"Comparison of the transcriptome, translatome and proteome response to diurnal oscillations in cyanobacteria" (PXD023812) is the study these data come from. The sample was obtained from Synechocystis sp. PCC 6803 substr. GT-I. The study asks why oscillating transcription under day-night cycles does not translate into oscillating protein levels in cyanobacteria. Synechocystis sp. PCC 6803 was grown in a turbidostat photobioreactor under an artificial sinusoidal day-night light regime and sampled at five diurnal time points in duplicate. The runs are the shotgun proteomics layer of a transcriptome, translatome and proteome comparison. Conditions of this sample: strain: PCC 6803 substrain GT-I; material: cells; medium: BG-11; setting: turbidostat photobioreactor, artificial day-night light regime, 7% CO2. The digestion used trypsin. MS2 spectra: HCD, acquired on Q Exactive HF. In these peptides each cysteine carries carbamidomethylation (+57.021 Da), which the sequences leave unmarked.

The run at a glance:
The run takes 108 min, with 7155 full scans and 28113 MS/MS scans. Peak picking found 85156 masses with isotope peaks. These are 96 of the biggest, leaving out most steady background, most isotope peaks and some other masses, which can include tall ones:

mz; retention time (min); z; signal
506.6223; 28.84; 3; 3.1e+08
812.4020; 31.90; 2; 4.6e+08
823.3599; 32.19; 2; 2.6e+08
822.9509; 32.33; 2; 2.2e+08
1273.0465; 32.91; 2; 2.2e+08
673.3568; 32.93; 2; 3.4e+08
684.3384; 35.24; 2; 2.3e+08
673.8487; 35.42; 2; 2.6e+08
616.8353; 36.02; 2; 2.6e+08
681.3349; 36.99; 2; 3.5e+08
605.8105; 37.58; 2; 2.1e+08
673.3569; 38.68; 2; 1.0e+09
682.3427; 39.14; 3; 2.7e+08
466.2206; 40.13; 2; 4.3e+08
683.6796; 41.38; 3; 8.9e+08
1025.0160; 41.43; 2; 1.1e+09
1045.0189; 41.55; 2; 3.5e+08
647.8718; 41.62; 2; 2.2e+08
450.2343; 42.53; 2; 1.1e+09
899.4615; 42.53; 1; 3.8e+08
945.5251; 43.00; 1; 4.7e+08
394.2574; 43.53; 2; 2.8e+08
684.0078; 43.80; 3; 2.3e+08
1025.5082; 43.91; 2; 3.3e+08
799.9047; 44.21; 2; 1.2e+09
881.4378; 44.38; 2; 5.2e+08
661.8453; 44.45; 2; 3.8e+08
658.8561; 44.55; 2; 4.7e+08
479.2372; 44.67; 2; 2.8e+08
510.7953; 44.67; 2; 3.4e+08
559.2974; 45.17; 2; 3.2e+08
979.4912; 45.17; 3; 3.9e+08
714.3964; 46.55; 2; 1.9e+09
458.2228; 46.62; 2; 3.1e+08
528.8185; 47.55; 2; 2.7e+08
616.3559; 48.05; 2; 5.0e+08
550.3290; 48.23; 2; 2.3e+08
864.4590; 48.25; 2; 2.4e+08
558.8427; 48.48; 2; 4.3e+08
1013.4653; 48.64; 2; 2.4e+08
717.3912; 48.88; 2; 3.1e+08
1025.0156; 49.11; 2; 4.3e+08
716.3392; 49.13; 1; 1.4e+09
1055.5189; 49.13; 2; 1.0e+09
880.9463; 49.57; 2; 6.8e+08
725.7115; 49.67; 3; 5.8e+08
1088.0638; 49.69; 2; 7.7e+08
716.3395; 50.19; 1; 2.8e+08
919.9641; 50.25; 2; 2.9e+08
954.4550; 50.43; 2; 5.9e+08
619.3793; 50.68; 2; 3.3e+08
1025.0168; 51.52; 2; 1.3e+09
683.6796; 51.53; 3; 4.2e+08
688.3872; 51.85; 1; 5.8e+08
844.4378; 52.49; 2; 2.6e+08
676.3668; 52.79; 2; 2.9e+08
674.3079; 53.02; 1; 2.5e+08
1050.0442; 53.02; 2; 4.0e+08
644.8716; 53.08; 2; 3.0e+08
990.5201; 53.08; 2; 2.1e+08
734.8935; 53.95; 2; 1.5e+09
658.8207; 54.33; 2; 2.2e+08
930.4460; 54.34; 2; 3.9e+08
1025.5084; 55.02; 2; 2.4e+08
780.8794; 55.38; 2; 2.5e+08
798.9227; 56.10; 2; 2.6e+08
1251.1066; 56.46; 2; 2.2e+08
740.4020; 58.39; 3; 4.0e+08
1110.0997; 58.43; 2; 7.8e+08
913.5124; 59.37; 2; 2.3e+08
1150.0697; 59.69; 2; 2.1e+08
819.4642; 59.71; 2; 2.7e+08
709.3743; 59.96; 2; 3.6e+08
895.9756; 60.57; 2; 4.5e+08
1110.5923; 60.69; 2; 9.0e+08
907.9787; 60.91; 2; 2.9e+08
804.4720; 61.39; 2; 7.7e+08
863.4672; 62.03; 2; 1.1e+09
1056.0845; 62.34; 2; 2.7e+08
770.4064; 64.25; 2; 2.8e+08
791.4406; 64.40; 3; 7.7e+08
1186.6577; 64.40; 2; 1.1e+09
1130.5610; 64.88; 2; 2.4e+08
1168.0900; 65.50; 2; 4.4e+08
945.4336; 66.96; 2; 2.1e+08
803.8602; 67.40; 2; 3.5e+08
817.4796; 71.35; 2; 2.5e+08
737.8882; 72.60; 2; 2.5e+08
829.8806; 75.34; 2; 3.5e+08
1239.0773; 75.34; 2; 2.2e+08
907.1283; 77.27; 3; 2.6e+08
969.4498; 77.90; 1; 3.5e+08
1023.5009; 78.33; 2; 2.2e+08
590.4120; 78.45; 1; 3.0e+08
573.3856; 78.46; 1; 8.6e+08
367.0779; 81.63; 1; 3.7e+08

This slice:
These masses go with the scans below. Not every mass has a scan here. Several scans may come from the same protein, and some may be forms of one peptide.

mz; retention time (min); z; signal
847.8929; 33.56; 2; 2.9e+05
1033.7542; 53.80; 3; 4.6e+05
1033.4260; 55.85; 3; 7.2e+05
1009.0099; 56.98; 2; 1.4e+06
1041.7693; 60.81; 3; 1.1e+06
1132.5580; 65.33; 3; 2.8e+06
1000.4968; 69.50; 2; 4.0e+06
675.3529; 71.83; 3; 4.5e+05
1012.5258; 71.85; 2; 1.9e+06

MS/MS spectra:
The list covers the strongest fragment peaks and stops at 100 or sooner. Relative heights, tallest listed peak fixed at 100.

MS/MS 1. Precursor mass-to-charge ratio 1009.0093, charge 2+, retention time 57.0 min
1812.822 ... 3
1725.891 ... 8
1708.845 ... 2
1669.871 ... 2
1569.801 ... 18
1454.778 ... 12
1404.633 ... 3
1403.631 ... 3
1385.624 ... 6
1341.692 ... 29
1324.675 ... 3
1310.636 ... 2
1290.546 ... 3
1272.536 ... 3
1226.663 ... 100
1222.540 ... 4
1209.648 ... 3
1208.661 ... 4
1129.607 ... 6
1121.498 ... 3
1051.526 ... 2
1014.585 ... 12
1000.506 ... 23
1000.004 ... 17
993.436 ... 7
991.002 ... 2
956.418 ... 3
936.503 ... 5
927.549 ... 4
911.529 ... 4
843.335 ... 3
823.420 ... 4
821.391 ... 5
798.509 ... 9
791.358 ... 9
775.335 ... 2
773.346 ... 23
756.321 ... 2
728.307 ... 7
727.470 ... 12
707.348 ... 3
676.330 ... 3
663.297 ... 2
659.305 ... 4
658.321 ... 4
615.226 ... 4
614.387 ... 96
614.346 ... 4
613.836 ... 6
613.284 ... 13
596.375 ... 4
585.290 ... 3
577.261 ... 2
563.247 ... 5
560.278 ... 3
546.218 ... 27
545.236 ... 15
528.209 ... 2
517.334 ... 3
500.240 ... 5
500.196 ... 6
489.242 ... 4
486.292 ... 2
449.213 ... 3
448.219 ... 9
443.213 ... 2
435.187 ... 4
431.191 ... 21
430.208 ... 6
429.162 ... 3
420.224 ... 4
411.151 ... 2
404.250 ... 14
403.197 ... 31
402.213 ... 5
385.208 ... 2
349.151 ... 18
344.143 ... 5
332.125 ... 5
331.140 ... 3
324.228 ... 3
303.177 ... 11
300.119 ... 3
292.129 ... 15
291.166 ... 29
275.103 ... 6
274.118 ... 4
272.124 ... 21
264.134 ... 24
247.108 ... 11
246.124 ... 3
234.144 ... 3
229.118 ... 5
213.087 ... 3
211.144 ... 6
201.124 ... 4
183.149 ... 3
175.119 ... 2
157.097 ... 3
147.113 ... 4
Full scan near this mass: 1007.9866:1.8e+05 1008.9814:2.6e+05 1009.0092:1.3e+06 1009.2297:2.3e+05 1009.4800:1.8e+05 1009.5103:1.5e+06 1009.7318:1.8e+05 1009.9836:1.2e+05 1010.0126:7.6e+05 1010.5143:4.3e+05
Top candidate: QYGVDLDPDSEALPLIGSK 99%
From: Aspartate aminotransferase (aspC, Q55679)
Annotation: y1 = 147.113, int(GV) = 157.097, int(LP-CO) = 183.149, int(DL-CO) = 201.124, int(LP) = 211.144, int(DP) = 213.087, int(DL) = 229.118, y2 = 234.144, a2 = 264.134, int(GVD) = 272.124, b2-H2O = 274.118, b2-NH3 = 275.103, y3 = 291.166, b2 = 292.129, int(PDS) = 300.119, int(LPL) = 324.228, b3-H2O = 331.140, b3-NH3 = 332.125, int(DLD) = 344.143, b3 = 349.151, int(GVDL) = 385.208, y4 = 404.250, a4 = 420.224, int(PDSE) = 429.162, b4-H2O = 430.208, b4-NH3 = 431.191, int(YGVD) = 435.187, int(VDLD) = 443.213, b4 = 448.219, int(PDSEA) = 500.196, y5 = 517.334, b5-H2O = 545.236, b5-NH3 = 546.218, b5 = 563.247, y6-H2O = 596.375, int(PDSEAL) = 613.284, y12 2+ = 613.836, y6 = 614.387, b6-H2O = 658.321, b6-NH3 = 659.305, b6 = 676.330, y7 = 727.470, b7-H2O = 773.346, b7 = 791.358, y8 = 798.509, y9 = 927.549, precursor-H2O 2+ = 1000.004, precursor-H2O 2+ isotope = 1000.506, y10 = 1014.585, y11 = 1129.607, y12-H2O = 1208.661, y12 = 1226.663, b12-H2O = 1272.536, b12 = 1290.546, y13-NH3 = 1324.675, y13 = 1341.692, b13-H2O = 1385.624, b13 = 1403.631, b13 isotope = 1404.633, y14 = 1454.778, y15 = 1569.801, b16-H2O = 1708.845, y17 = 1725.891

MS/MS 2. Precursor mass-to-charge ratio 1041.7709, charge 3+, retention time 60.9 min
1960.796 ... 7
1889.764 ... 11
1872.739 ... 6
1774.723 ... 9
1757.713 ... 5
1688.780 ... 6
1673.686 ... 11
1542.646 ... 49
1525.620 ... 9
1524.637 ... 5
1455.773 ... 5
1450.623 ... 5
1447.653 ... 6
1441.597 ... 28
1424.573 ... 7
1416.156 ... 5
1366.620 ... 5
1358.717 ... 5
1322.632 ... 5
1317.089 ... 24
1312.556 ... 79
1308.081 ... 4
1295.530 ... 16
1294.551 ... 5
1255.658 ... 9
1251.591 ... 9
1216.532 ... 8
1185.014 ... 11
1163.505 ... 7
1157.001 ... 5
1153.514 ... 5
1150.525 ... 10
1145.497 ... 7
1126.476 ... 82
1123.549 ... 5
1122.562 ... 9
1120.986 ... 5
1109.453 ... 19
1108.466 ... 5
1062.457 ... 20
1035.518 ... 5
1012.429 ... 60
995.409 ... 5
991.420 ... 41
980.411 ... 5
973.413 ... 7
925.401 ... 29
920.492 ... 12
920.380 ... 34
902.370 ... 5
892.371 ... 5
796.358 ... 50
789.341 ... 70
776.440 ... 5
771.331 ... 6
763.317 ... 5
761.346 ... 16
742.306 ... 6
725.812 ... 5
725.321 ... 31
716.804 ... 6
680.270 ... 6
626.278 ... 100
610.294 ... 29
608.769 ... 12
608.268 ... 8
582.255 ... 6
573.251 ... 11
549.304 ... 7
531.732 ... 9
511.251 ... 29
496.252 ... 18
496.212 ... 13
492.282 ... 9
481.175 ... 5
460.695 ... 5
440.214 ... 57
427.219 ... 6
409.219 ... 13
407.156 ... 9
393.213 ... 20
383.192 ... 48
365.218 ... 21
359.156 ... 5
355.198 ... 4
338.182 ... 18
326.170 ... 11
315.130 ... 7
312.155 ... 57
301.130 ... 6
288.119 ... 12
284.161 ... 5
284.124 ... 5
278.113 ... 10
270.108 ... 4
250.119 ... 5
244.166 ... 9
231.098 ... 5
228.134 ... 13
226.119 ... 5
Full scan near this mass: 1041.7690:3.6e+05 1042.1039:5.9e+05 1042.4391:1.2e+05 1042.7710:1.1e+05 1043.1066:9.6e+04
Top candidate: [+26.0157]-VGEAGADYMAATADTMTEWNSEADNSAYR 85%
From: Ssl2245 protein (ssl2245, P73489)
Annotation: int(TE) = 231.098, int(TAD-H2O) = 270.108, a3 = 284.161, int(TAD) = 288.119, int(WN) = 301.130, b3 = 312.155, int(GEAG) = 315.130, y2 = 338.182, a4 = 355.198, int(ATAD) = 359.156, b4 = 383.192, int(GADY) = 407.156, y3 = 409.219, b5 = 440.214, int(ADYM) = 481.175, y4 = 496.252, b6 = 511.251, b7-H2O = 608.268, y5 = 610.294, b7 = 626.278, y6 = 725.321, a8 = 761.346, y13-NH3 2+ = 763.317, b8-H2O = 771.331, b8 = 789.341, y7 = 796.358, b9-H2O = 902.370, b9 = 920.380, y8 = 925.401, b10-H2O = 973.413, b10 = 991.420, y9-NH3 = 995.409, y9 = 1012.429, b11 = 1062.457, y10-H2O = 1108.466, y10-NH3 = 1109.453, y10 = 1126.476, b12-H2O = 1145.497, b12 = 1163.505, b13-H2O = 1216.532, y11-H2O = 1294.551, y11-NH3 = 1295.530, y11 = 1312.556, y12-NH3 = 1424.573, y12 = 1441.597, b15 = 1450.623, y13-H2O = 1524.637, y13-NH3 = 1525.620, y13 = 1542.646, y14 = 1673.686, y15-NH3 = 1757.713, y15 = 1774.723, y16-NH3 = 1872.739, y16 = 1889.764, y17 = 1960.796

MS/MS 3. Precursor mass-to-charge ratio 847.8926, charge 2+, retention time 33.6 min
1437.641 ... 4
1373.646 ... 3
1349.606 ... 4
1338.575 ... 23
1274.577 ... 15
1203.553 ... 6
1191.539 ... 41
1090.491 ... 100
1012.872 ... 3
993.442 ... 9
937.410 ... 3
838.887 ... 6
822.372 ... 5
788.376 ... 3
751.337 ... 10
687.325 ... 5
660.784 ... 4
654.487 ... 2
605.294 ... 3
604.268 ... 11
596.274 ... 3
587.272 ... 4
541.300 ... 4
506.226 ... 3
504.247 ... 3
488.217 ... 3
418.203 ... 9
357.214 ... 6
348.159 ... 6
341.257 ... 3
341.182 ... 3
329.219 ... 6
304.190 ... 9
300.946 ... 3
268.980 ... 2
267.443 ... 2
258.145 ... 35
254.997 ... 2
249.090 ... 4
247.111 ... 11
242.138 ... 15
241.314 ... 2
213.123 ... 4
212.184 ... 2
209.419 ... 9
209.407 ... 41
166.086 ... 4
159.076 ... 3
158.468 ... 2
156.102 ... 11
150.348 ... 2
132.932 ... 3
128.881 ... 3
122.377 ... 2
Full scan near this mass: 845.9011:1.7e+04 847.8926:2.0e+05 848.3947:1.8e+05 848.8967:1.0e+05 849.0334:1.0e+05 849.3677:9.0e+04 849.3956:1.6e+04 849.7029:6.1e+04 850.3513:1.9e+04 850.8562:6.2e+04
Top candidate: TGVVM[+15.9949]TPGNAFGEGGER 99%
From: Aspartate aminotransferase (aspC, Q55679)
Annotation: b2 = 159.076, int(VM[+15.9949]) = 247.111, int(M[+15.9949]T) = 249.090, b3 = 258.145, a4 = 329.219, int(VM[+15.9949]T) = 348.159, b4 = 357.214, y4 = 418.203, y10-H2O 2+ = 488.217, b5 = 504.247, b6-CH4SO = 541.300, y12-H2O 2+ = 587.272, y12 2+ = 596.274, y6 = 604.268, b6 = 605.294, y13-H2O 2+ = 660.784, y7 = 751.337, y8 = 822.372, precursor-H2O 2+ = 838.887, y10 = 993.442, y11 = 1090.491, y12 = 1191.539, y13-CH4SO = 1274.577, y13 = 1338.575, y14-CH4SO = 1373.646, y14 = 1437.641

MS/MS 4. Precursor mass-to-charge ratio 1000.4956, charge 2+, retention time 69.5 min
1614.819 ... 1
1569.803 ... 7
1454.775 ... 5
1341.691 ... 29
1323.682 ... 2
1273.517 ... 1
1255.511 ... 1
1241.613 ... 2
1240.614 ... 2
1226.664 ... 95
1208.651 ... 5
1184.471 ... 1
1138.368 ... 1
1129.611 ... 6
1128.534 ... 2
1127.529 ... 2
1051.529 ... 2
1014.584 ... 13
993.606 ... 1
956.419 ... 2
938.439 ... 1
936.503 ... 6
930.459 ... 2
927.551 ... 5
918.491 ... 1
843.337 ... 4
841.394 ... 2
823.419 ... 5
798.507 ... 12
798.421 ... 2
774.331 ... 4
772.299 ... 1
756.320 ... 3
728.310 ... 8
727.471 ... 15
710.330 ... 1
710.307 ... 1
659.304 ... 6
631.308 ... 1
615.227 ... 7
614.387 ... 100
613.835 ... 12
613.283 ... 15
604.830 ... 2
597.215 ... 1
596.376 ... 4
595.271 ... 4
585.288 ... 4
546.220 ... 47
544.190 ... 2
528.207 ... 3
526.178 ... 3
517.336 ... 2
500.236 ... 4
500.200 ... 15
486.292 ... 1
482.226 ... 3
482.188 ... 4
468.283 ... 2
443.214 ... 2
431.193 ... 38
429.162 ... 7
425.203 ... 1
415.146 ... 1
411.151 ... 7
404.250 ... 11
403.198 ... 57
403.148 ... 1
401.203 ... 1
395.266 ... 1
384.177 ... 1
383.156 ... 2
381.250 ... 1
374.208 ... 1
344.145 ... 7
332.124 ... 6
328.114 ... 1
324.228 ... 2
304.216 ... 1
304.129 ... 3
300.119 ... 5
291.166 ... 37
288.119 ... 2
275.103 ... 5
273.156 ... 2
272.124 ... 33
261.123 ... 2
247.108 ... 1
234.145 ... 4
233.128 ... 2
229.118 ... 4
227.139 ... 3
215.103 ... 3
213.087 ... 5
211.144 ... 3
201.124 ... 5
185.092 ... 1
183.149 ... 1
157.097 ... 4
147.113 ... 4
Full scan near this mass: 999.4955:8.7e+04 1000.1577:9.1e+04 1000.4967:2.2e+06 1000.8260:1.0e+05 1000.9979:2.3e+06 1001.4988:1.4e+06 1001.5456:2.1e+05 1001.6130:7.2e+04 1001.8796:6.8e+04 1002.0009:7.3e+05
Against scan 1, the neutral mass is about 17.03 Da lighter. The peaks in common include that scan's y9, y10, y11, y12, y12 2+, y13, y14 and y15. Shifted by that mass: that scan's b2 to 275.103, b3 to 332.124, b4 to 431.193, b5 to 546.220, b6 to 659.304.
Top candidate: [-17.0265]-QYGVDLDPDSEALPLIGSK 99%
From: Aspartate aminotransferase (aspC, Q55679)
Annotation: y1 = 147.113, int(GV) = 157.097, int(LP-CO) = 183.149, int(DP-CO) = 185.092, int(DL-CO) = 201.124, int(LP) = 211.144, int(DP) = 213.087, int(VD) = 215.103, int(DL) = 229.118, y2 = 234.145, a2 = 247.108, int(GVD) = 272.124, y3-H2O = 273.156, b2 = 275.103, int(SEA) = 288.119, y3 = 291.166, int(PDS) = 300.119, a3 = 304.129, int(LPL) = 324.228, int(DPD) = 328.114, b3 = 332.124, int(DLD) = 344.145, int(PLIG) = 381.250, int(ALPL) = 395.266, int(SEAL) = 401.203, int(DSEA) = 403.148, a4 = 403.198, y4 = 404.250, int(DPDS) = 415.146, int(PDSE) = 429.162, b4 = 431.193, int(VDLD) = 443.214, int(PLIGS) = 468.283, int(PDSEA) = 500.200, y5 = 517.336, b5-H2O = 528.207, b5 = 546.220, y6-H2O = 596.376, y12-H2O 2+ = 604.830, int(PDSEAL) = 613.283, y12 2+ = 613.835, y6 = 614.387, a6 = 631.308, b6 = 659.304, y7 = 727.471, b7-H2O = 756.320, b7 = 774.331, y8 = 798.507, y9 = 927.551, y10 = 1014.584, y11 = 1129.611, b11-H2O = 1184.471, y12-H2O = 1208.651, y12 = 1226.664, b12-H2O = 1255.511, b12 = 1273.517, y13-H2O = 1323.682, y13 = 1341.691, y14 = 1454.775, y15 = 1569.803

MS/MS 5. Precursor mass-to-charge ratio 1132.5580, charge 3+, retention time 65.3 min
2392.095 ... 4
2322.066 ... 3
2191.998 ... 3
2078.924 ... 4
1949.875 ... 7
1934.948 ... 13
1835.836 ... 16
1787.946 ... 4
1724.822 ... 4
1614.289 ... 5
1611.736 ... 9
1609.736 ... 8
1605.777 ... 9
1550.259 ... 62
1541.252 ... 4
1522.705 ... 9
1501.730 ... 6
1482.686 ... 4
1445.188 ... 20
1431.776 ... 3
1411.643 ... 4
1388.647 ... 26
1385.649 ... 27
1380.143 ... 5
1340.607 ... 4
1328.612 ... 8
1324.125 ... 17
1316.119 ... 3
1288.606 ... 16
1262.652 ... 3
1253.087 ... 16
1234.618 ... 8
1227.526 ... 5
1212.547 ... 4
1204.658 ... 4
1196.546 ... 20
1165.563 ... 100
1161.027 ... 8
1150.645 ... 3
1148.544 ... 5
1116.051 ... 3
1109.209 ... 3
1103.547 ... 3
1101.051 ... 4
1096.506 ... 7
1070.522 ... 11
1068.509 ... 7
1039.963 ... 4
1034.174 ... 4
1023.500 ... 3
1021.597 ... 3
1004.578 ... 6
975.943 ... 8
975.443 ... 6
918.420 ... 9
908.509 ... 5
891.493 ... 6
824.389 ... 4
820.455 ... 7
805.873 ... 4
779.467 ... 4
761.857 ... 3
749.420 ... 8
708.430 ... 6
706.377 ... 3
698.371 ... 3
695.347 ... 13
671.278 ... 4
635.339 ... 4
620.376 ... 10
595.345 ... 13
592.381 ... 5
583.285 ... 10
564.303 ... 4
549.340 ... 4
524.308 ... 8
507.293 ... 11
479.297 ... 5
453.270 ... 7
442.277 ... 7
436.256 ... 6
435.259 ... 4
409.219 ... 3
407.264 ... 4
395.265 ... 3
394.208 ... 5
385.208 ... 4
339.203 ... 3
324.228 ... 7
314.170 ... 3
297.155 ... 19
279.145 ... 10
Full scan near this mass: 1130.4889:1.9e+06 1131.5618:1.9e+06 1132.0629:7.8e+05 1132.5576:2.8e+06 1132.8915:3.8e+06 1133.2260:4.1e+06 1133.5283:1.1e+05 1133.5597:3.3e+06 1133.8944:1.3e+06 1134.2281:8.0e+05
Top candidate: APQPIIEAAIAELENPESHGYPPFEGTQSFR 99%
From: Aspartate aminotransferase (aspC, Q55679)
Annotation: b3-H2O = 279.145, b3 = 297.155, int(IEA) = 314.170, int(PII) = 324.228, int(QPI) = 339.203, int(IEAA) = 385.208, b4 = 394.208, y3 = 409.219, int(PQPI) = 436.256, int(PIIE) = 453.270, a5 = 479.297, b5 = 507.293, int(PIIEA) = 524.308, int(PQPII) = 549.340, y10 2+ = 583.285, a6 = 592.381, int(PIIEAA) = 595.345, b6 = 620.376, int(PESHGY) = 671.278, y6 = 695.347, b7 = 749.420, y13 2+ = 761.857, b8 = 820.455, y7 = 824.389, b9 = 891.493, y16 2+ = 918.420, y17 2+ = 975.443, y17 2+ isotope = 975.943, b10 = 1004.578, y18 2+ = 1039.963, y9 = 1068.509, y19 2+ = 1096.506, b21 2+ = 1116.051, y10-NH3 = 1148.544, y20 2+ = 1161.027, y10 = 1165.563, y21 2+ = 1196.546, b12 = 1204.658, y22 2+ = 1253.087, y23 2+ = 1288.606, y24 2+ = 1324.125, y25-NH3 2+ = 1380.143, y12 = 1385.649, y25 2+ = 1388.647, y26 2+ = 1445.188, y27 2+ = 1501.730, y13 = 1522.705, y28-H2O 2+ = 1541.252, y28 2+ = 1550.259, y29-NH3 2+ = 1605.777, y14 = 1609.736, y29 2+ = 1614.289, y16 = 1835.836, y17 = 1949.875, y18 = 2078.924, y19 = 2191.998, y21 = 2392.095

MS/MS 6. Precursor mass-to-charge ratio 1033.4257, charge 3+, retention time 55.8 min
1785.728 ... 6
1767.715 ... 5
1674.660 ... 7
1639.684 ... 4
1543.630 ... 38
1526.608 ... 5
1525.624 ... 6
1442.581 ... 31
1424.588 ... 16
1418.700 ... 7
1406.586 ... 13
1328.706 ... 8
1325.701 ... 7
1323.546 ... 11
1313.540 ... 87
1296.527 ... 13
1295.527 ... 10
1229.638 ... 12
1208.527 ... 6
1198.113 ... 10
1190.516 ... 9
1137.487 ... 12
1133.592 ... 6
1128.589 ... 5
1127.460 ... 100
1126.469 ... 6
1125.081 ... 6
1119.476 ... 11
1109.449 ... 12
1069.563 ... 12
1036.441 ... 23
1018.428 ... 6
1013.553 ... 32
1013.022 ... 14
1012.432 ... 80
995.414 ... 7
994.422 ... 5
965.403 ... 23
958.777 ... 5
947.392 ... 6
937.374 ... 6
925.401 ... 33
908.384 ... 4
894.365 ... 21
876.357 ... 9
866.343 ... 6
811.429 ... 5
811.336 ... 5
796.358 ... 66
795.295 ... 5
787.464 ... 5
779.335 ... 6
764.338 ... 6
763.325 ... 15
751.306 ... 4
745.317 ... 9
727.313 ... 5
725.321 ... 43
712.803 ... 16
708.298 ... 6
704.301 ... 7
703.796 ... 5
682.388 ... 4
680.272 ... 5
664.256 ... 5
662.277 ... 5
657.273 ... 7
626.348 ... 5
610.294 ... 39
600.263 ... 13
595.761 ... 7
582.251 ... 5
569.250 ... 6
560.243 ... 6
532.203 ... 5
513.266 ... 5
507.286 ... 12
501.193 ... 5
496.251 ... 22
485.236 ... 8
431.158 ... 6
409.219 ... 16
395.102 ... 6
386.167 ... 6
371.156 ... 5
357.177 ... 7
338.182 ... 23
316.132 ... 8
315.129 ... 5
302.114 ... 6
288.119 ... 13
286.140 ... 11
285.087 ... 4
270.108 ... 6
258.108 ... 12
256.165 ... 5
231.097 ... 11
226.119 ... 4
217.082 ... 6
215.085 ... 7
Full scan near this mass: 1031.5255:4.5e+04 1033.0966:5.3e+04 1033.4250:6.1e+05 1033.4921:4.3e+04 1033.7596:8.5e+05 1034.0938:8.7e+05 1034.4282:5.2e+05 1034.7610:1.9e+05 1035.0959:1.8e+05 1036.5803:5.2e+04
Relative to scan 2, this peptide measures about 25.04 Da lighter. The peaks in common include that scan's y2, y3, y4, y5, y6, y7, y8 and y9.
Top candidate: VGEAGADYMAATADTMTEWN[+0.9840]SEADNSAYR 98%
From: Ssl2245 protein (ssl2245, P73489)
Annotation: int(DT) = 217.082, int(TE) = 231.097, int(GEA) = 258.108, int(TAD-H2O) = 270.108, b3 = 286.140, int(TAD) = 288.119, int(WN[+0.9840]) = 302.114, int(GEAG) = 315.129, y2 = 338.182, b4 = 357.177, y3 = 409.219, int(EWN[+0.9840]) = 431.158, b6 = 485.236, y4 = 496.251, int(TEWN[+0.9840]) = 532.203, b7-H2O = 582.251, b7 = 600.263, y5 = 610.294, y11 2+ = 657.273, y6-NH3 = 708.298, y6 = 725.321, b8-H2O = 745.317, b8 = 763.325, y7-NH3 = 779.335, y7 = 796.358, b9-H2O = 876.357, b9 = 894.365, y8 = 925.401, b10-H2O = 947.392, b10 = 965.403, y9-H2O = 994.422, y9-NH3 = 995.414, y9 = 1012.432, b11-H2O = 1018.428, b11 = 1036.441, y10-H2O = 1109.449, b12-H2O = 1119.476, y10 = 1127.460, b12 = 1137.487, b13-H2O = 1190.516, b13 = 1208.527, y11-H2O = 1295.527, y11-H2O isotope = 1296.527, y11 = 1313.540, b14 = 1323.546, b15-H2O = 1406.586, b15 = 1424.588, y12 = 1442.581, y13-H2O = 1525.624, y13-NH3 = 1526.608, y13 = 1543.630, y14 = 1674.660, b18-H2O = 1767.715, b18 = 1785.728

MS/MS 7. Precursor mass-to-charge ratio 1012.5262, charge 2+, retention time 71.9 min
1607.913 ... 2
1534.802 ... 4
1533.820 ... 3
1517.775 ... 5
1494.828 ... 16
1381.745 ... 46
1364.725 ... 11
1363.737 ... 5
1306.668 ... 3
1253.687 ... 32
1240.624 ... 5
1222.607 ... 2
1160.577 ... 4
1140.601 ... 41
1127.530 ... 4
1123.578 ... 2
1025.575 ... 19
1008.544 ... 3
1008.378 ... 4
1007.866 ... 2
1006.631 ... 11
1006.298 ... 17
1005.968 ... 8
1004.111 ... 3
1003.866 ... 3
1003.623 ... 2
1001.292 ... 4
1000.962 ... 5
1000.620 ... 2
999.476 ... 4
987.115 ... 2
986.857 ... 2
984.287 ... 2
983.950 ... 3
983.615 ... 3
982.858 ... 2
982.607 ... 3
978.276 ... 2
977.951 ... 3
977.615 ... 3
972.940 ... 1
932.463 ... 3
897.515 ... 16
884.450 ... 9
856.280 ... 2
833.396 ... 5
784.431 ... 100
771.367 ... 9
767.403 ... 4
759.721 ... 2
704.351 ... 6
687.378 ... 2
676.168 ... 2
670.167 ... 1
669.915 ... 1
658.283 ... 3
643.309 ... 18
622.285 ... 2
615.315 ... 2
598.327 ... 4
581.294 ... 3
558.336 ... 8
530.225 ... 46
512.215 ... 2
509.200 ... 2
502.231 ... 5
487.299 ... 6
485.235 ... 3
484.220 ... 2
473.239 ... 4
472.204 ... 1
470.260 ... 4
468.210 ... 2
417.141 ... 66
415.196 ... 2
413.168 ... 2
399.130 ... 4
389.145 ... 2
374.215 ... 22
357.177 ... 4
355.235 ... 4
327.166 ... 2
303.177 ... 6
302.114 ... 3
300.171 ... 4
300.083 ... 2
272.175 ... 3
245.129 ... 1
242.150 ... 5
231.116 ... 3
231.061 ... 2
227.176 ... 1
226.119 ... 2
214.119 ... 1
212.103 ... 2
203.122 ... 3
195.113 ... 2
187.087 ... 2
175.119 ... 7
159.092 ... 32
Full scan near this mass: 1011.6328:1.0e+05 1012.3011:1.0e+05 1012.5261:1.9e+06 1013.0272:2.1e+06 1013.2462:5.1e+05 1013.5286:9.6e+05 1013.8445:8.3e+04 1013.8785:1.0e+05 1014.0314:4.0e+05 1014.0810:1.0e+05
Top candidate: DDWLIQLDQIPEAIAQR 99%
From: Aspartate aminotransferase (aspC, Q55679)
Annotation: W immonium = 159.092, y1 = 175.119, int(LI) = 227.176, b2 = 231.061, int(IQ) = 242.150, int(WL-CO) = 272.175, int(WL) = 300.171, int(DW) = 302.114, y2 = 303.177, int(LIQ) = 355.235, int(QLD) = 357.177, y3 = 374.215, a3 = 389.145, b3-H2O = 399.130, int(DWL) = 415.196, b3 = 417.141, int(IQLD) = 470.260, int(QLDQ) = 485.235, y4 = 487.299, a4 = 502.231, b4-H2O = 512.215, b4 = 530.225, y5 = 558.336, a5 = 615.315, b5 = 643.309, y6 = 687.378, y7-NH3 = 767.403, b6 = 771.367, y7 = 784.431, b7 = 884.450, y8 = 897.515, b8 = 999.476, y9-NH3 = 1008.544, y9 = 1025.575, y10-NH3 = 1123.578, b9 = 1127.530, y10 = 1140.601, b10-H2O = 1222.607, b10 = 1240.624, y11 = 1253.687, y12-H2O = 1363.737, y12-NH3 = 1364.725, y12 = 1381.745, y13 = 1494.828, y14 = 1607.913

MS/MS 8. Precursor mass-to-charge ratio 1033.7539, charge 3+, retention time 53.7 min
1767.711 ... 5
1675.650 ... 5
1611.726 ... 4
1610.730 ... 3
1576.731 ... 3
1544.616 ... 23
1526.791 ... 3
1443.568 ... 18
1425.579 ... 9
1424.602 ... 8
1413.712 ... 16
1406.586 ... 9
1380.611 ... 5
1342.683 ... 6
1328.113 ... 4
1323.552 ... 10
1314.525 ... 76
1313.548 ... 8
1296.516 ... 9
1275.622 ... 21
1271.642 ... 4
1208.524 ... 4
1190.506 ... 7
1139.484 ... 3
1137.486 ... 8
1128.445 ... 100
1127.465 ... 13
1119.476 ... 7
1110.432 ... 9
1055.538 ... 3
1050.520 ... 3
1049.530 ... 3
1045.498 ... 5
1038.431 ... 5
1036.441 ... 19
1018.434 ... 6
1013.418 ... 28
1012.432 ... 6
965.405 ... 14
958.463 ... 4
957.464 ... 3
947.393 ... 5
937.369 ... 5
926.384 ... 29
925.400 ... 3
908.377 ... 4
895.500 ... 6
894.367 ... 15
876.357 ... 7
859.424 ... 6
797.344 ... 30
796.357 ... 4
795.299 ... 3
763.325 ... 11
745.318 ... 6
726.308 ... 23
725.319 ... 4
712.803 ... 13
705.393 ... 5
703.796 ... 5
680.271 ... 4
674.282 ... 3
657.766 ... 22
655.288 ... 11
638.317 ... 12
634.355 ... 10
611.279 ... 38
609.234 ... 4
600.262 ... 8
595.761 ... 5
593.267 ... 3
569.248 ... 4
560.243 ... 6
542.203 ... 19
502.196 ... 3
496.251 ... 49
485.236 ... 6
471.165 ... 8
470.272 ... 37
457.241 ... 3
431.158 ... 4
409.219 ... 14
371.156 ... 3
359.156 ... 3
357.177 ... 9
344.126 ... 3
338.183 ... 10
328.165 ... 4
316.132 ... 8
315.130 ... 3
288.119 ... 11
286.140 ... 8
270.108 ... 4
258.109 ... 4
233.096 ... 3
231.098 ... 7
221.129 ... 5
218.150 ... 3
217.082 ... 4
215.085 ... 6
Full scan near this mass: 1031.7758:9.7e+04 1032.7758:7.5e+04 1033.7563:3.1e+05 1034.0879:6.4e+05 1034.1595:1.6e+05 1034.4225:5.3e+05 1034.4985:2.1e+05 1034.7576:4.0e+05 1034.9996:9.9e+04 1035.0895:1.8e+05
Against scan 6, the neutral mass is about 0.98 Da heavier. Shared peaks include scan 6's b11, b12, b13, b14, b15, y2, y3 and y4. Moved by the same mass: scan 6's y5 to 611.279, y6 to 726.308, y7 to 797.344, y8 to 926.384, y9 to 1013.418.
Top candidate: VGEAGADYMAATADTMTEWN[+0.9840]SEADN[+0.9840]SAYR 98%
From: Ssl2245 protein (ssl2245, P73489)
Annotation: int(TM-H2O) = 215.085, int(DT) = 217.082, int(TE) = 231.098, int(TM) = 233.096, int(GEA) = 258.109, int(TAD-H2O) = 270.108, b3 = 286.140, int(TAD) = 288.119, int(GEAG) = 315.130, int(EW) = 316.132, y2 = 338.183, b4 = 357.177, int(ATAD) = 359.156, y3 = 409.219, int(EWN[+0.9840]) = 431.158, a6 = 457.241, b6 = 485.236, y4 = 496.251, y5-H2O = 593.267, b7 = 600.262, y5 = 611.279, y11 2+ = 657.766, y6 = 726.308, b8-H2O = 745.318, b8 = 763.325, y7 = 797.344, b9-H2O = 876.357, b9 = 894.367, y8-H2O = 908.377, y8 = 926.384, y16-H2O 2+ = 937.369, b10-H2O = 947.393, b10 = 965.405, y9 = 1013.418, b11-H2O = 1018.434, b11 = 1036.441, y10-H2O = 1110.432, b12-H2O = 1119.476, y10 = 1128.445, b12 = 1137.486, b13-H2O = 1190.506, b13 = 1208.524, y11-H2O = 1296.516, y11 = 1314.525, b14 = 1323.552, b15-H2O = 1406.586, b15 = 1424.602, y12 = 1443.568, y13 = 1544.616, y14 = 1675.650, b18-H2O = 1767.711

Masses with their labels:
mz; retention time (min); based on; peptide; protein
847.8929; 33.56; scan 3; TGVVM[+15.9949]TPGNAFGEGGER; aspC
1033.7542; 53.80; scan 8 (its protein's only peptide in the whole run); VGEAGADYMAATADTMTEWN[+0.9840]SEADN[+0.9840]SAYR; Ssl2245 protein (P73489) (rests on one peptide)
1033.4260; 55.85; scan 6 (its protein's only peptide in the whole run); VGEAGADYMAATADTMTEWN[+0.9840]SEADNSAYR; Ssl2245 protein (P73489) (rests on one peptide)
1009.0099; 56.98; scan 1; QYGVDLDPDSEALPLIGSK; aspC
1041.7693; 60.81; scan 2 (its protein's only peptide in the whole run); [+26.0157]-VGEAGADYMAATADTMTEWNSEADNSAYR; Ssl2245 protein (P73489) (rests on one peptide)
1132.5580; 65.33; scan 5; APQPIIEAAIAELENPESHGYPPFEGTQSFR; aspC
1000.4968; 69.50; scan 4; [-17.0265]-QYGVDLDPDSEALPLIGSK; aspC
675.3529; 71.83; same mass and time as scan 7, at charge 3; DDWLIQLDQIPEAIAQR; aspC
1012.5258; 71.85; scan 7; DDWLIQLDQIPEAIAQR; aspC

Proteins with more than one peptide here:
- Scans 1, 3, 4, 5 and 7: 4 peptides of Aspartate aminotransferase (aspC, Q55679). These scans cover residues 49-79, 89-107, 154-170 and 350-366 of its 394 residues.